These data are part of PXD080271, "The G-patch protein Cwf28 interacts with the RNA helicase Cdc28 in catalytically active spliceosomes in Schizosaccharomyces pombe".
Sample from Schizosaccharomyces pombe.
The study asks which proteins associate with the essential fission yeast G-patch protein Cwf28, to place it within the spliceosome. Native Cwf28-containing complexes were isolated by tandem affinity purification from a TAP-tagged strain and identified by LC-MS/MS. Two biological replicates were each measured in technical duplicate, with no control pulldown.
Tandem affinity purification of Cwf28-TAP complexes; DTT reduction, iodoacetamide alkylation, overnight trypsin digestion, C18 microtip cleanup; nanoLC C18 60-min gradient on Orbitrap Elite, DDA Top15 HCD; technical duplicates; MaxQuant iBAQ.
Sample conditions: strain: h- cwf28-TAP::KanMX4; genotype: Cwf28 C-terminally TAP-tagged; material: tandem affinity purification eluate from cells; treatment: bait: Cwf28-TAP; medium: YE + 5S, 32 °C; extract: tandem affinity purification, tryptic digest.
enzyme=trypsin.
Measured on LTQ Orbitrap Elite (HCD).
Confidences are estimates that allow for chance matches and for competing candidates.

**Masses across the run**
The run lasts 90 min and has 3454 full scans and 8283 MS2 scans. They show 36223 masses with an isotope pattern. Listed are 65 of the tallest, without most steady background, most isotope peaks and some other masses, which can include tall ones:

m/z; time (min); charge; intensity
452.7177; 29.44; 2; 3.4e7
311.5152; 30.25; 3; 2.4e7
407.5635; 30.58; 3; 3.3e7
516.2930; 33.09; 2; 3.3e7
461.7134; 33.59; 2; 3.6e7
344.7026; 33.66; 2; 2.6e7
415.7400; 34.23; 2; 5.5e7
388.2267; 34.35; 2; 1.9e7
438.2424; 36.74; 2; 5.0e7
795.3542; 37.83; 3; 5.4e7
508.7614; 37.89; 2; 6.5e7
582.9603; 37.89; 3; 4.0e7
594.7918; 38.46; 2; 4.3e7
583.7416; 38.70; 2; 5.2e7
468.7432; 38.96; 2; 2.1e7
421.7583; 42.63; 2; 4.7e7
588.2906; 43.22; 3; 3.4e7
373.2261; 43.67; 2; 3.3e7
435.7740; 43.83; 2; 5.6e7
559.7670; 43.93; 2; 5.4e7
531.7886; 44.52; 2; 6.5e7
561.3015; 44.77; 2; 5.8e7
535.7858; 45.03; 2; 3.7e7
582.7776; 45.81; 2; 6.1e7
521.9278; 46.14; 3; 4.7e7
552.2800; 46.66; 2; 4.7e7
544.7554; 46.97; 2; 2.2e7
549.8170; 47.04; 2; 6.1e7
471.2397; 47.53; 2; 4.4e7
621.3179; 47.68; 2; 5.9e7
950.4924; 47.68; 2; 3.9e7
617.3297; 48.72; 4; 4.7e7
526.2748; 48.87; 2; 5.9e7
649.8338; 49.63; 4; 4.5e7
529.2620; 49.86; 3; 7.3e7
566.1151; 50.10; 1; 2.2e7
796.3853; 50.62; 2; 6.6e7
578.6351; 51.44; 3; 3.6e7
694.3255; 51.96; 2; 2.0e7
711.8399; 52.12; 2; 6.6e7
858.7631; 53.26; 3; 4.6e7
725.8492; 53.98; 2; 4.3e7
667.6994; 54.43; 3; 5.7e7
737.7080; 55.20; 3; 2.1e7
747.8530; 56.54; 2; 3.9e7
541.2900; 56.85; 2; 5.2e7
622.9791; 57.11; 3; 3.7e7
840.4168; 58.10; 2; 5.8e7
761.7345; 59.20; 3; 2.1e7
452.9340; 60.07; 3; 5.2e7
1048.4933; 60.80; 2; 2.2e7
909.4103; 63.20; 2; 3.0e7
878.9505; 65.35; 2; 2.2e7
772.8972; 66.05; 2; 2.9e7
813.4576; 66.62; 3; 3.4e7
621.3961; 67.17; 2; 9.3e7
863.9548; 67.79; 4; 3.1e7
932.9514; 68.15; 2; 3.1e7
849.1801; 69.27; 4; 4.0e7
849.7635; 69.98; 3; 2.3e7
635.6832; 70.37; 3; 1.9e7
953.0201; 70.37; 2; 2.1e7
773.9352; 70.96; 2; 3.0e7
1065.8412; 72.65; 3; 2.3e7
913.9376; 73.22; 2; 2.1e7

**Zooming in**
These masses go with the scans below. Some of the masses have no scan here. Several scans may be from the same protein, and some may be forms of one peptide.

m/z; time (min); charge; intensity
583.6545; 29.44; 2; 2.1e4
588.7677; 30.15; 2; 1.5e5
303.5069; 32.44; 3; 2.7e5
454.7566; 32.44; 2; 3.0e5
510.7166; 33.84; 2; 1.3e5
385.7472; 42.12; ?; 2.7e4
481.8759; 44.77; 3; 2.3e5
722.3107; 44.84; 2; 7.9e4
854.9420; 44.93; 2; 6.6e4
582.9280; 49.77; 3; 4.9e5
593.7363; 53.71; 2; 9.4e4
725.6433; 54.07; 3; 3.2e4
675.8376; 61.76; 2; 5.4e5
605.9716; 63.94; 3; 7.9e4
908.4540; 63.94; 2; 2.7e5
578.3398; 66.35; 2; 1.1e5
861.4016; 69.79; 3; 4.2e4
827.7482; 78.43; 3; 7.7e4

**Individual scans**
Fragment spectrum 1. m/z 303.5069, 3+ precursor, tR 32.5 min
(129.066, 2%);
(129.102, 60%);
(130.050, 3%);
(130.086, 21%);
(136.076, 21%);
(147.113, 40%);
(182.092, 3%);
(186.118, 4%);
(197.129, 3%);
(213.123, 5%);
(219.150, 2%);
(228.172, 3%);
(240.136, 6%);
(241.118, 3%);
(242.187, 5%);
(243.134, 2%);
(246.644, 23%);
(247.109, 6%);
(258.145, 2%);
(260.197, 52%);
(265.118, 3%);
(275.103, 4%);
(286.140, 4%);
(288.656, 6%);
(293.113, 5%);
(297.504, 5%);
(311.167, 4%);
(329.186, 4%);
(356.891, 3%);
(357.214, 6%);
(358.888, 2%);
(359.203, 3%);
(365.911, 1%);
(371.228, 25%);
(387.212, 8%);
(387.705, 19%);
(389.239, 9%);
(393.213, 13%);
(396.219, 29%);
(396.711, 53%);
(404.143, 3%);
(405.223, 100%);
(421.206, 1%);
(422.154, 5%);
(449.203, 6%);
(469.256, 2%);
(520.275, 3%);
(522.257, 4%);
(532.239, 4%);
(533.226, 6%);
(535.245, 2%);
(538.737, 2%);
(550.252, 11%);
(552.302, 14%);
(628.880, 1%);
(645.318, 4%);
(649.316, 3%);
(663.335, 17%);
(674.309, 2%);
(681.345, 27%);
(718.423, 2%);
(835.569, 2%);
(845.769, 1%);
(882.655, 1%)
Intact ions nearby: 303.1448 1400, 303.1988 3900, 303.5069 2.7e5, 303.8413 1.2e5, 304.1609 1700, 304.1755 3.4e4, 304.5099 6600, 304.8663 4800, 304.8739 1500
Fragment ions:
y1-H2O: 129.102
y1-NH3: 130.086
imm. Y: 136.076
y1: 147.113
y3-H2O++: 186.118
b2: 228.172
int(KE-H2O): 240.136
y2-H2O: 242.187
int(EL): 243.134
int(KE): 258.145
y2: 260.197
int(EY-CO): 265.118
int(EY-H2O): 275.103
int(EY): 293.113
precursor-H2O+++: 297.504
b3: 357.214
y3-H2O: 371.228
y3: 389.239
y6-H2O++: 396.219
y6-NH3++: 396.711
int(EYE-H2O): 404.143
y6++: 405.223
int(KEY): 421.206
int(EYE): 422.154
b4: 520.275
int(KEYE): 550.252
y4: 552.302
b5: 649.316
y5-H2O: 663.335
y5: 681.345
Candidate peptides:
#1 VKEYELK [confident, 99%]

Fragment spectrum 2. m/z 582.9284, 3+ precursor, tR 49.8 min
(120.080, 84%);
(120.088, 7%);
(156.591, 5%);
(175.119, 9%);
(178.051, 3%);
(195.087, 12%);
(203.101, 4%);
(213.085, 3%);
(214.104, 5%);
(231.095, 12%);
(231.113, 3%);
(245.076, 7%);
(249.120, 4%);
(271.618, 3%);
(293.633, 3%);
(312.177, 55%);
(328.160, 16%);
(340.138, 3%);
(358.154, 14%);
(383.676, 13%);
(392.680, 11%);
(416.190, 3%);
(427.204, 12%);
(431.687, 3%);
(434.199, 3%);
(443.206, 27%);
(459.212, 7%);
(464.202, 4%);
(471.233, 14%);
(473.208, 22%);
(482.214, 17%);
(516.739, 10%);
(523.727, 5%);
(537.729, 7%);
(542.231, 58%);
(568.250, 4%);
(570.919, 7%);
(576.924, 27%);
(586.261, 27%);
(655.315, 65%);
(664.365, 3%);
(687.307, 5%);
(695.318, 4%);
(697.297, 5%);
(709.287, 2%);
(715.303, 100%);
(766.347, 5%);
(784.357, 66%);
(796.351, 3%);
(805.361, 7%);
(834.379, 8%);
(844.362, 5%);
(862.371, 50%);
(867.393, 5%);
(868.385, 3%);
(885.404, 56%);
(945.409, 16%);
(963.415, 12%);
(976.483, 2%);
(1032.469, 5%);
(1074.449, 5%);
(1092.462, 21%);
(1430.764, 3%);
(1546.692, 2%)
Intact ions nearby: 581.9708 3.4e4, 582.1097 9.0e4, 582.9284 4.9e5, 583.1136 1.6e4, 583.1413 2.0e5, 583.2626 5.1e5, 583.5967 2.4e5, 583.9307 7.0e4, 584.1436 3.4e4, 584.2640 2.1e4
Fragment ions:
imm. F: 120.080
y2++: 156.591
y1: 175.119
b2: 195.087
int(TE-CO): 203.101
int(TE-H2O): 213.085
y3++: 214.104
int(TE): 231.095
int(DE): 245.076
y4++: 271.618
b5++: 293.633
y2: 312.177
y5++: 328.160
b3-H2O: 340.138
b3: 358.154
y6-H2O++: 383.676
y6++: 392.680
y3: 427.204
b7++: 431.687
y7-H2O++: 434.199
y7++: 443.206
b4: 471.233
b8-H2O++: 473.208
b8++: 482.214
y8++: 516.739
b9-H2O++: 537.729
y4: 542.231
b5-H2O: 568.250
precursor-H2O+++: 576.924
b5: 586.261
y5: 655.315
a6: 687.307
y11++: 695.318
b6-H2O: 697.297
b6: 715.303
y6-H2O: 766.347
y6: 784.357
y13-H2O++: 796.351
y13++: 805.361
a7: 834.379
b7-H2O: 844.362
b7: 862.371
y7-H2O: 867.393
y7-NH3: 868.385
y7: 885.404
b8-H2O: 945.409
b8: 963.415
y8: 1032.469
b9-H2O: 1074.449
b9: 1092.462
Candidate peptides:
#1 HGYIDEFTEIDDHR [confident, 99%]

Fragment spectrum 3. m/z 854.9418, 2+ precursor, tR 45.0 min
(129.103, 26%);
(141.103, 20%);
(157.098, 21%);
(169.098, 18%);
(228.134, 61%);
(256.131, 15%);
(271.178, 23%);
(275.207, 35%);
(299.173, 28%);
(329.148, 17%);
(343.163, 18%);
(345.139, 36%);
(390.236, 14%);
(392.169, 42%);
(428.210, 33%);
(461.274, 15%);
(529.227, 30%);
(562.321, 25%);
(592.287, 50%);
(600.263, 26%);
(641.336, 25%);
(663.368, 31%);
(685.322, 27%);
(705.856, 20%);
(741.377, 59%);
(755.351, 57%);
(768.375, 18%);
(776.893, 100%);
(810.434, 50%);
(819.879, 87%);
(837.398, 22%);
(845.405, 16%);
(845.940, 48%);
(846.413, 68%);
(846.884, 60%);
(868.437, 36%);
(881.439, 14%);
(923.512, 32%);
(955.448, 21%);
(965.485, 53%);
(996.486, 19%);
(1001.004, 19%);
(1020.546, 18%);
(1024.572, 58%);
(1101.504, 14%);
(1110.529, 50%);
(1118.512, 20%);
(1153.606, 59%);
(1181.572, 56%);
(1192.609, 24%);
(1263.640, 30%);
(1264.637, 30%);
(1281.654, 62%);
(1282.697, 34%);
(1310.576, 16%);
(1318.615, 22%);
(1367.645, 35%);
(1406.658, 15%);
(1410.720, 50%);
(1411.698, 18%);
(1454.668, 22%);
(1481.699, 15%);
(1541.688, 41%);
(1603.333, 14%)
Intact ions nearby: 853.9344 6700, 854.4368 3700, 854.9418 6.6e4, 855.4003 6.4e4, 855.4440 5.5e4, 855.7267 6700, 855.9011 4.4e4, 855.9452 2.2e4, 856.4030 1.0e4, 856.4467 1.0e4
Fragment ions:
a2: 129.103
b2: 157.098
b3: 228.134
a4: 271.178
y2: 275.207
b4: 299.173
int(AEQ): 329.148
y3: 390.236
b5: 428.210
y4: 461.274
y5: 562.321
y11++: 641.336
y6: 663.368
b7: 685.322
y12++: 705.856
y13++: 741.377
y14-NH3++: 768.375
y14++: 776.893
y7: 810.434
precursor-H2O++: 845.940
precursor-NH3++: 846.413
b9-H2O: 881.439
y8: 923.512
y9: 1024.572
y10: 1153.606
y11-H2O: 1263.640
y11-NH3: 1264.637
y11: 1281.654
y12: 1410.720
Candidate peptides:
#1 GVAAEQETLFTTADKK [confident, 99%]
Further peaks fit a co-eluting peptide: APSSGEANQLYTVC(+57.02)GR (2+, m/z 855.40): b2 169.098, b3 256.131, b4 343.163, y3 392.169, b6 529.227, y5 592.287, b7 600.263, y6 755.351, y7 868.437, b10 955.448, y8 996.486, y9 1110.529, b11 1118.512, y10 1181.572, y13 1454.668

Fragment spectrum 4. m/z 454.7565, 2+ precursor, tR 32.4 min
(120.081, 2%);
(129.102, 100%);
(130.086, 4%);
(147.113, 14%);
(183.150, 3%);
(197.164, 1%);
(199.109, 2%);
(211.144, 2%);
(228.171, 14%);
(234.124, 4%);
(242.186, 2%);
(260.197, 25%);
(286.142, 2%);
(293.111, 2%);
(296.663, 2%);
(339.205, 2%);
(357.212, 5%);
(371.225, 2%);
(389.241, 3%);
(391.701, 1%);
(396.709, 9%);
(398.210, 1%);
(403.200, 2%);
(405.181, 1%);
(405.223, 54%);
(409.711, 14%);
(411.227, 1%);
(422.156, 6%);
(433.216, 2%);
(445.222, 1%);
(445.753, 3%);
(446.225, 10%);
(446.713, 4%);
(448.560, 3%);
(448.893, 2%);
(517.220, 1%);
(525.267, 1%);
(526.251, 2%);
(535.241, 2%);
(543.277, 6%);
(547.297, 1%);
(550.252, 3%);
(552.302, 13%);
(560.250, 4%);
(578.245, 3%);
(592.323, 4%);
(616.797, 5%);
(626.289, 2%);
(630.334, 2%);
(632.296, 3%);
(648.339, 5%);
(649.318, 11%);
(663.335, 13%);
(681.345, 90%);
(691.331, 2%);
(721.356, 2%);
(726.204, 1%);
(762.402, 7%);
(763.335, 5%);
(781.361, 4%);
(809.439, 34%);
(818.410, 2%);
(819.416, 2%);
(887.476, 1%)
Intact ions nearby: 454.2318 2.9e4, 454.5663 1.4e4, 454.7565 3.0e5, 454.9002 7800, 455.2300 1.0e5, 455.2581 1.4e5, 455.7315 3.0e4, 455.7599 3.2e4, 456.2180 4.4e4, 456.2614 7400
The same neutral mass as scan 1, at another charge and at about the same time. Recurring here: scan 1's b3, b5, y1, y2, y3, y4, y5 and y6++.
Fragment ions:
y1-H2O: 129.102
y1-NH3: 130.086
y1: 147.113
b2-NH3: 211.144
b2: 228.171
y2-H2O: 242.186
y2: 260.197
int(EY): 293.111
b3-H2O: 339.205
b3: 357.212
y3-H2O: 371.225
y3: 389.241
y6-NH3++: 396.709
y6++: 405.223
int(EYE): 422.156
precursor-H2O++: 445.753
int(EYEL): 535.241
int(KEYE): 550.252
y4: 552.302
b5-NH3: 632.296
b5: 649.318
y5-H2O: 663.335
y5: 681.345
b6: 762.402
y6: 809.439
Candidate peptides:
#1 VKEYELK [confident, 99%]

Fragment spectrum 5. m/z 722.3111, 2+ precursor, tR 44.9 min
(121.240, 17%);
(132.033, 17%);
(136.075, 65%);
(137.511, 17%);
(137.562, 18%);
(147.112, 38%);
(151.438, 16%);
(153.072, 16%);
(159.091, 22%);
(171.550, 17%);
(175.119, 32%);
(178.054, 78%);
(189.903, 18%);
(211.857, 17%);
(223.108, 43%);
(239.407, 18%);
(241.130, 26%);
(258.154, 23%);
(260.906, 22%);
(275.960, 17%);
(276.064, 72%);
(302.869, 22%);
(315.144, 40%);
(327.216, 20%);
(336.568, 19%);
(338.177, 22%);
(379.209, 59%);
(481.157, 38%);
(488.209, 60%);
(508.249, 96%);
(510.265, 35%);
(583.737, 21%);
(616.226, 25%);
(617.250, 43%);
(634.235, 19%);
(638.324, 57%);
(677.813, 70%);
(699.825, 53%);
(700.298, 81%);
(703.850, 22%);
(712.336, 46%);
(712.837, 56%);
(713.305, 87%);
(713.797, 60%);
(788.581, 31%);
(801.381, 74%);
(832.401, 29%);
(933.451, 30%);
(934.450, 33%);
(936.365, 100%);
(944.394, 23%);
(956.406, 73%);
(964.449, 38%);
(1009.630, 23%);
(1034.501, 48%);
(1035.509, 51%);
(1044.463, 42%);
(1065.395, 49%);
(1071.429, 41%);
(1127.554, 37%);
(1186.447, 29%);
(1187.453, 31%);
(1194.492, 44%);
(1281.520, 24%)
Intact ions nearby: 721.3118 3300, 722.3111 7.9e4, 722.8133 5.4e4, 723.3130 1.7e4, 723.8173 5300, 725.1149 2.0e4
Fragment ions:
y1: 175.119
b2-NH3: 241.130
b2: 258.154
y3: 379.209
b4: 488.209
y4: 508.249
b5: 617.250
precursor-H2O++: 713.305
precursor-NH3++: 713.797
b8: 936.365
y8: 956.406
b9: 1065.395
y9: 1071.429
y10: 1186.447
y10 iso1: 1187.453
Candidate peptides:
#1 TRDDEGFDEFGR [confident, 99%]

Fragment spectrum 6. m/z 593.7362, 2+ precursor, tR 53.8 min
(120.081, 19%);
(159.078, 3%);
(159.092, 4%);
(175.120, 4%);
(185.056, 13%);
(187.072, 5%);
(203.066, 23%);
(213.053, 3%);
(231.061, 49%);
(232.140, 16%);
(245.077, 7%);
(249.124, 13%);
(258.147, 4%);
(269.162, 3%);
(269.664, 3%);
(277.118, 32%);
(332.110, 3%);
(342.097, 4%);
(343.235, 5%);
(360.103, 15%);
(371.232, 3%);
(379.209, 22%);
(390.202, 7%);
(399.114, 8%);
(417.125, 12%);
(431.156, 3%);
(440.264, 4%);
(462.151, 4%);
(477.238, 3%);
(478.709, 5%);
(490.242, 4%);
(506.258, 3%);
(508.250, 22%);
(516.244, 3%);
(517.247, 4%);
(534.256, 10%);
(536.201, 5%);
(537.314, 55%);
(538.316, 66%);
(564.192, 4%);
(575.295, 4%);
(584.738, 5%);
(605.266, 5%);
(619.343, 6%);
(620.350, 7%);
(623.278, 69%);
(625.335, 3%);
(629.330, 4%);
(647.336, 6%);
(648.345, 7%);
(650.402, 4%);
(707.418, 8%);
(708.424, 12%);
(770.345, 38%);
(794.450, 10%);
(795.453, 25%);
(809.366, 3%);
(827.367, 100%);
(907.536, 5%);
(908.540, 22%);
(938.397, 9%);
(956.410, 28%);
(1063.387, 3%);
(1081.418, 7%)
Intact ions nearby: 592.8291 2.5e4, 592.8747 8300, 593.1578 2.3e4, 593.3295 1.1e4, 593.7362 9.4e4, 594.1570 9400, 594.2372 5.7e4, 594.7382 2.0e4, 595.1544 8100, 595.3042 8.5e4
Against scan 5, the neutral mass is about 257.15 Da lighter. The peaks in common include that scan's y1, y3, y4 and y8. Moved by the same mass: scan 5's b4 to 231.061 (b2 here), b5 to 360.103 (b3 here).
Fragment ions:
imm. F: 120.081
int(EG-CO): 159.078
y1: 175.120
int(EG): 187.072
a2: 203.066
b2-H2O: 213.053
b2: 231.061
y2: 232.140
int(DE): 245.077
int(EF-CO): 249.124
int(EF): 277.118
a3: 332.110
b3-H2O: 342.097
b3: 360.103
y3: 379.209
b4-H2O: 399.114
b4: 417.125
y8++: 478.709
y4-H2O: 490.242
y4: 508.250
a5: 536.201
b5: 564.192
y5-H2O: 605.266
y5: 623.278
y6: 770.345
y7: 827.367
y8-H2O: 938.397
y8: 956.410
Candidate peptides:
#1 DDEGFDEFGR [confident, 99%]

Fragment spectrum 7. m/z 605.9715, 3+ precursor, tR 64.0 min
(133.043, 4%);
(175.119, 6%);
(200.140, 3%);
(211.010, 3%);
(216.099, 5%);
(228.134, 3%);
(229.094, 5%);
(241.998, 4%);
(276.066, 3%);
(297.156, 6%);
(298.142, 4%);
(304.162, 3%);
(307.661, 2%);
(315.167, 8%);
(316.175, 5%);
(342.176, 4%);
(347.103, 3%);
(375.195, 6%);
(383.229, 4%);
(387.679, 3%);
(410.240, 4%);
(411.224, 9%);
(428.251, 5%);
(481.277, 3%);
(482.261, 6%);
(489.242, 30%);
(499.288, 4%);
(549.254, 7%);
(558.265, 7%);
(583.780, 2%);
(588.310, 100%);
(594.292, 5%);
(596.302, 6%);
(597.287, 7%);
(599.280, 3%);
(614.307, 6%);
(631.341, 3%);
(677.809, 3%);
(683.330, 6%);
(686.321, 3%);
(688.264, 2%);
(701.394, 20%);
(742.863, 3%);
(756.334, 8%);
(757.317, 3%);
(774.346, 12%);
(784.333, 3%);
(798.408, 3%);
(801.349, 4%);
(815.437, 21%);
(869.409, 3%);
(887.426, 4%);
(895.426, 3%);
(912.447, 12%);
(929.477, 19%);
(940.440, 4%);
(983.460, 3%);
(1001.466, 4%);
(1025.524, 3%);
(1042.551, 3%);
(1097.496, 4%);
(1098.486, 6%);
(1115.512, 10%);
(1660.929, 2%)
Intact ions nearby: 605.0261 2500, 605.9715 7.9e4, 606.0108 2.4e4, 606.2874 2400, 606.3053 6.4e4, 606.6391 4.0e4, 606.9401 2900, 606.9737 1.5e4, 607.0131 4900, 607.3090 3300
Fragment ions:
imm. C(cam): 133.043
y1: 175.119
int(LN-CO): 200.140
b2: 216.099
int(LN): 228.134
int(NN): 229.094
int(DC(+57.02)): 276.066
b3-H2O: 297.156
b3-NH3: 298.142
y2: 304.162
b3: 315.167
int(LNN): 342.176
int(ADC(+57.02)): 347.103
y3: 375.195
b4-H2O: 410.240
b4-NH3: 411.224
b4: 428.251
b5-H2O: 481.277
b5-NH3: 482.261
y4: 489.242
b5: 499.288
y5: 588.310
b6-H2O: 596.302
b6-NH3: 597.287
y12-NH3++: 686.321
y6: 701.394
y13-NH3++: 742.863
b7-H2O: 756.334
b7-NH3: 757.317
b7: 774.346
y7-NH3: 798.408
y7: 815.437
b8-H2O: 869.409
b8: 887.426
y8-NH3: 912.447
y8: 929.477
b9-H2O: 983.460
b9: 1001.466
b10-H2O: 1097.496
b10-NH3: 1098.486
b10: 1115.512
Candidate peptides:
#1 QSVLADC(+57.02)LNNIVNAER [confident, 99%]

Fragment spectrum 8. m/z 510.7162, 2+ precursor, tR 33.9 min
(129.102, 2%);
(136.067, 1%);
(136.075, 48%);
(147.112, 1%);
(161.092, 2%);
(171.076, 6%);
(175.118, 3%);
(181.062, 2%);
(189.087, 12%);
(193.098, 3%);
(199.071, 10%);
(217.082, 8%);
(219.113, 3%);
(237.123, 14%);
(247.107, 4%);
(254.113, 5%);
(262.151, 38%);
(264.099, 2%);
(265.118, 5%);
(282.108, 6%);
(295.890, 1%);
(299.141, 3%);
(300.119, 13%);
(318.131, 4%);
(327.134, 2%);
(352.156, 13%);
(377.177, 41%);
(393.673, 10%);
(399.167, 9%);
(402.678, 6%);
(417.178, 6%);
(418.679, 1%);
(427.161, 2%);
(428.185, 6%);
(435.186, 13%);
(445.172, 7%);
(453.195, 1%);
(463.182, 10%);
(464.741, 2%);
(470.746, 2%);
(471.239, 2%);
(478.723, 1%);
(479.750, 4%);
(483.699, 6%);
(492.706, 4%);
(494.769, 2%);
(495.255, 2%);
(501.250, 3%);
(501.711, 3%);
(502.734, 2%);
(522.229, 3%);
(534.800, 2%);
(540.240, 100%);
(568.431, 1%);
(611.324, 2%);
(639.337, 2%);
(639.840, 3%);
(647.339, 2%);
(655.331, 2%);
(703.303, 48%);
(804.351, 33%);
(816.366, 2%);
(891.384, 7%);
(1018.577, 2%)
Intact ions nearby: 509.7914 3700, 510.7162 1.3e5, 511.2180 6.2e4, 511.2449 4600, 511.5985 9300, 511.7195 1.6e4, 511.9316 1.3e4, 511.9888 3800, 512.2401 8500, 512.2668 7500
Fragment ions:
imm. Y: 136.075
y1: 175.118
a2: 189.087
b2-H2O: 199.071
b2: 217.082
int(TY-CO): 237.123
int(TY-H2O): 247.107
y2: 262.151
int(TY): 265.118
int(YY-CO): 299.141
b3-H2O: 300.119
b3: 318.131
int(YY): 327.134
y5++: 352.156
y3: 377.177
y6-H2O++: 393.673
y6++: 402.678
b4-H2O: 463.182
precursor-H2O++: 501.711
y4-H2O: 522.229
y4: 540.240
y5: 703.303
y6: 804.351
y7: 891.384
Candidate peptides:
#1 ESTYYDSR [confident, 99%]

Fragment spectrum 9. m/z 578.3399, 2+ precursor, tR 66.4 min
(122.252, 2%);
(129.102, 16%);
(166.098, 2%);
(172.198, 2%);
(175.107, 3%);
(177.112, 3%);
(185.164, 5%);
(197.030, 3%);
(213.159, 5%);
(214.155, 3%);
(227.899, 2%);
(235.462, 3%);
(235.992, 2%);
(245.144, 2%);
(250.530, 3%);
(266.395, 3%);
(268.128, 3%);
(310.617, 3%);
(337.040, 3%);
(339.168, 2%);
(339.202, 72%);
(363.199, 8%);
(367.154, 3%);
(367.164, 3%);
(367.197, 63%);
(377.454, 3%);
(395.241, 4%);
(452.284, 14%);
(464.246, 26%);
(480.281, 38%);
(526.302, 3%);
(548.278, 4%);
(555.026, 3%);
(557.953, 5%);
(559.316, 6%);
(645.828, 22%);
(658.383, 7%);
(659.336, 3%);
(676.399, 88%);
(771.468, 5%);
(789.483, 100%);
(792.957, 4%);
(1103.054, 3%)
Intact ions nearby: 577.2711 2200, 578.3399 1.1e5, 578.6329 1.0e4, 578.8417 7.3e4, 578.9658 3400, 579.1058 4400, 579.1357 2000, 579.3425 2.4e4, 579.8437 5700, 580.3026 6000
Fragment ions:
int(VI-CO): 185.164
int(VI): 213.159
b3: 268.128
a4: 339.202
y3: 363.199
b4: 367.197
y7++: 395.241
a5: 452.284
y4: 464.246
b5: 480.281
y5-H2O: 559.316
y6-H2O: 658.383
y6: 676.399
y7-H2O: 771.468
y7: 789.483
Candidate peptides:
#1 (-17.03)-QVGVIVLTTSR [confident, 99%]

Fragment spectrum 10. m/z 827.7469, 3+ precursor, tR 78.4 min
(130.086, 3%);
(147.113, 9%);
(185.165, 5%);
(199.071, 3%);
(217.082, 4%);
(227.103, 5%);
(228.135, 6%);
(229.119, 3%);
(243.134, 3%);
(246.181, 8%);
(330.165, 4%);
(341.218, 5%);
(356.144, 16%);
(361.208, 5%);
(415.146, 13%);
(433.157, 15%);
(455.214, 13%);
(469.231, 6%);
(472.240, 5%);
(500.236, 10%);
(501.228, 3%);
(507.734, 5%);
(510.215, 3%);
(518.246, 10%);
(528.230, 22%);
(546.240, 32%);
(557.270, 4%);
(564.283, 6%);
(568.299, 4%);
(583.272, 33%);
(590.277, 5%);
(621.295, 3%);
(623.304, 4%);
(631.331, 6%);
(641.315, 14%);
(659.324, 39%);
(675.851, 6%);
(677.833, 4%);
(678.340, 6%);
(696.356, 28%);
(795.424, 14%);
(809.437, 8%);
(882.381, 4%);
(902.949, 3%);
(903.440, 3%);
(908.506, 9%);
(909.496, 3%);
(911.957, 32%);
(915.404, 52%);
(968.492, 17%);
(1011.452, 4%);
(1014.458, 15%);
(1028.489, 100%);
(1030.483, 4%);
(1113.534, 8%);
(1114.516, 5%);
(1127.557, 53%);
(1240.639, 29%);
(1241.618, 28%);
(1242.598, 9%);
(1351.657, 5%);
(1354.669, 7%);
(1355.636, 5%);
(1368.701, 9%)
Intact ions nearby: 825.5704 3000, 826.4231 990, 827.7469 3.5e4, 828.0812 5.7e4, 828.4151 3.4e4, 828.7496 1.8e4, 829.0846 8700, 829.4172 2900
Fragment ions: no ion series assigned
Candidate peptides: unassigned

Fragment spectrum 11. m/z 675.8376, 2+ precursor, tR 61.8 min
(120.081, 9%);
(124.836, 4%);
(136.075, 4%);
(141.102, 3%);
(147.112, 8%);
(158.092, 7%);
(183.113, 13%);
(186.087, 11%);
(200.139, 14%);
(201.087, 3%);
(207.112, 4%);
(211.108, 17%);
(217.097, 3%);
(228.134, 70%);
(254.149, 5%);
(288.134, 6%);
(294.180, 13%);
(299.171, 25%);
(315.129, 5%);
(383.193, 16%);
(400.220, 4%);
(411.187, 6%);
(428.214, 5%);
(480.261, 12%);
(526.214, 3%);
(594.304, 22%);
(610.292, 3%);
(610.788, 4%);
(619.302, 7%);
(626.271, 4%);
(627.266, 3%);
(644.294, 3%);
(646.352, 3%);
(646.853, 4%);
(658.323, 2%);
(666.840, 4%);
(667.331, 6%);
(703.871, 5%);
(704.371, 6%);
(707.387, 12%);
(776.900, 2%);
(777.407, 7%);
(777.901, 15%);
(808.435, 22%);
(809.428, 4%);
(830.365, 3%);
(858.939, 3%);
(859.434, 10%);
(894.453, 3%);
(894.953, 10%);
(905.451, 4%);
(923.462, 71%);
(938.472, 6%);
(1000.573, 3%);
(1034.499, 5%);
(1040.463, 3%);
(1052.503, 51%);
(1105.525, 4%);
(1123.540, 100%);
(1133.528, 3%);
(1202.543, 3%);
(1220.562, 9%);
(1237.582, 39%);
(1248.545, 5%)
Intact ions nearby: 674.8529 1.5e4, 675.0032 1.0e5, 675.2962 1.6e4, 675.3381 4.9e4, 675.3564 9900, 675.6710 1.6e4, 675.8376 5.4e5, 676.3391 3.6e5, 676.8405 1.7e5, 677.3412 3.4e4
Fragment ions:
imm. F: 120.081
y1: 147.112
int(NA-CO): 158.092
int(NA): 186.087
a2: 200.139
int(AE): 201.087
b2-NH3: 211.108
b2: 228.134
y2: 294.180
b3: 299.171
int(NAE): 315.129
a4: 400.220
b4-NH3: 411.187
b4: 428.214
y3: 480.261
b5-NH3: 526.214
y4: 594.304
y10-H2O++: 610.292
y10-NH3++: 610.788
b6-NH3: 627.266
b6: 644.294
y5: 707.387
y6: 808.435
y7-H2O: 905.451
y7: 923.462
y8-H2O: 1034.499
b9-NH3: 1040.463
y8: 1052.503
y9-H2O: 1105.525
y9: 1123.540
y10-NH3: 1220.562
y10: 1237.582
Candidate peptides:
#1 INAEDTINWFK [confident, 99%]

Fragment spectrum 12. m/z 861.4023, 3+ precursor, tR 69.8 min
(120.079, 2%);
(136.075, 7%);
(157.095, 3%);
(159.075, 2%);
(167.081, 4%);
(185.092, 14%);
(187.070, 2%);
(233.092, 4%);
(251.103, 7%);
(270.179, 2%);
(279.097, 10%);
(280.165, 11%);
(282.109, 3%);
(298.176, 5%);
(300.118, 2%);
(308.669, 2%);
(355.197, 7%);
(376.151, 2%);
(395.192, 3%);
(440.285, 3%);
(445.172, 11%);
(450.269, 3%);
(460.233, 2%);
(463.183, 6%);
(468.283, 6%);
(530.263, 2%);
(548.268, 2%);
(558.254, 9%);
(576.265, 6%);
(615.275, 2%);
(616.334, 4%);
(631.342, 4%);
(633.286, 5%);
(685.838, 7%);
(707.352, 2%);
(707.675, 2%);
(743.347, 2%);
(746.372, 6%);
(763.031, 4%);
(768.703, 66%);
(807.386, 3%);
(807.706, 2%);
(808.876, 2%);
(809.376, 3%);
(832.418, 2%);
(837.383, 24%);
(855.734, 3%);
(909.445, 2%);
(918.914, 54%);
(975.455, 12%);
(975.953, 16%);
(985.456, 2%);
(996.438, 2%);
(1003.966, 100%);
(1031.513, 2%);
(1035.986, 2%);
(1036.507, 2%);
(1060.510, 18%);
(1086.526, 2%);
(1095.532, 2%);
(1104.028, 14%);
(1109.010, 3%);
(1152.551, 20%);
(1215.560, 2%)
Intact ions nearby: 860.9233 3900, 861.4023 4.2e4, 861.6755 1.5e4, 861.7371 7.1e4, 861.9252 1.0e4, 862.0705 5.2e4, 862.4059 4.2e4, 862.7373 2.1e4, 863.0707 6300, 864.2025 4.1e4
Fragment ions:
imm. F: 120.079
imm. Y: 136.075
int(PS-CO): 157.095
int(PS-H2O): 167.081
int(PS): 185.092
a2: 251.103
b2: 279.097
int(PSI-H2O): 280.165
int(DPS-H2O): 282.109
int(PSI): 298.176
int(DPS): 300.118
y5++: 308.669
int(PSIG): 355.197
b3: 376.151
b4-H2O: 445.172
y4: 460.233
b4: 463.183
int(PSIGI): 468.283
a5: 548.268
b5-H2O: 558.254
b5: 576.265
b6-H2O: 615.275
y5: 616.334
int(PSIGIY): 631.342
b6: 633.286
y11++: 685.838
y12++: 743.347
b7: 746.372
y20+++: 768.703
y13++: 808.876
y13++ iso1: 809.376
y14++: 837.383
y15++: 918.914
y16++: 975.455
y16++ iso1: 975.953
y17++: 1003.966
y18++: 1060.510
y19++: 1104.028
y20++: 1152.551
Candidate peptides:
#1 YDPSIGIYGMDFYVVMDRPGMR [confident, 98%]

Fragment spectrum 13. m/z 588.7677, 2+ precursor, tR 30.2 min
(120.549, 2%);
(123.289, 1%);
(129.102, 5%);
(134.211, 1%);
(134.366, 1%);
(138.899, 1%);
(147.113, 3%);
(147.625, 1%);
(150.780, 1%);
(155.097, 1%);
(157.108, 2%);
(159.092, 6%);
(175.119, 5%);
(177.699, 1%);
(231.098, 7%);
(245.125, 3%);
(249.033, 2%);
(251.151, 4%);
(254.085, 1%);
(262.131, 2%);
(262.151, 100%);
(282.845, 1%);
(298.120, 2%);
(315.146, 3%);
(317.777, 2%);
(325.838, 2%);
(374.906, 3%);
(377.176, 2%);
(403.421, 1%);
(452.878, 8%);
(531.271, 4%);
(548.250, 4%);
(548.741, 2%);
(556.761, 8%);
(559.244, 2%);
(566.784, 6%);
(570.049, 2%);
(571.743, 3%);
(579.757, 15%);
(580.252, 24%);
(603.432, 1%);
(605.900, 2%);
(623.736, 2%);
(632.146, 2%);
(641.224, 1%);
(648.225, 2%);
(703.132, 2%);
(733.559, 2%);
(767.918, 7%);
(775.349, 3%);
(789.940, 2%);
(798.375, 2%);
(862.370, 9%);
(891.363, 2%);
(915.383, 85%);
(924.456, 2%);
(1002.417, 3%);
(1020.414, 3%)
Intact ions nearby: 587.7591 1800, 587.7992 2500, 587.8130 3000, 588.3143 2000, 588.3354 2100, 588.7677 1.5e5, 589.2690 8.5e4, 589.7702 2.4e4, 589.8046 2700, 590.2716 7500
Relative to scan 8, this peptide measures about 156.10 Da heavier. Recurring here: that scan's y1, y2 and y3.
Fragment ions:
y1-H2O: 157.108
y1: 175.119
y2-NH3: 245.125
y2: 262.151
y3: 377.176
precursor-H2O++: 579.757
precursor-NH3++: 580.252
b7: 915.383
b8: 1002.417
y8: 1020.414
Candidate peptides:
#1 RESTYYDSR [probable, 90%]

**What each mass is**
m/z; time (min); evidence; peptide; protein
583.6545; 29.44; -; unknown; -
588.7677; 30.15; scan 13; RESTYYDSR; SPCC825.05c
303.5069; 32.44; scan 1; VKEYELK; rpl1101
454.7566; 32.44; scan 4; VKEYELK; rpl1101
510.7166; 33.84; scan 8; ESTYYDSR; SPCC825.05c
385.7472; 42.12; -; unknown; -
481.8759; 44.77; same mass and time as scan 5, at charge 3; TRDDEGFDEFGR; SPCC825.05c
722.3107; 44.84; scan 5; TRDDEGFDEFGR; SPCC825.05c
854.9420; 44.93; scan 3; GVAAEQETLFTTADKK; SPCC825.05c
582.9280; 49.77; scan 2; HGYIDEFTEIDDHR; rps2201
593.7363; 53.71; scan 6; DDEGFDEFGR; SPCC825.05c
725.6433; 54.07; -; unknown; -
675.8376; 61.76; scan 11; INAEDTINWFK; rpl1101
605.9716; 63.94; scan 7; QSVLADC(+57.02)LNNIVNAER; rps2201
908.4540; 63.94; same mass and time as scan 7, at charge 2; QSVLADC(+57.02)LNNIVNAER; rps2201
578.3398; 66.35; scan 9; (-17.03)-QVGVIVLTTSR; rps2201
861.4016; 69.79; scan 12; YDPSIGIYGMDFYVVMDRPGMR; rpl1101
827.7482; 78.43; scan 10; unknown; -

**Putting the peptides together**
- Scans 1, 4, 11 and 12: 3 peptides of Large ribosomal subunit protein uL5A (rpl1101, P0CT77). These scans cover residues 86-92, 116-137 and 154-164 of its 174 residues.
- Scans 2, 7 and 9: 3 peptides of Small ribosomal subunit protein uS8A (rps2201, P0CT58). These scans cover residues 4-19, 44-57 and 98-108 of its 130 residues.
- Scans 3, 5, 6, 8 and 13: 5 peptides of PWI domain-containing protein C825.05c (SPCC825.05c, Q9USH5). These scans cover residues 7-22, 170-178 and 254-265 of its 301 residues.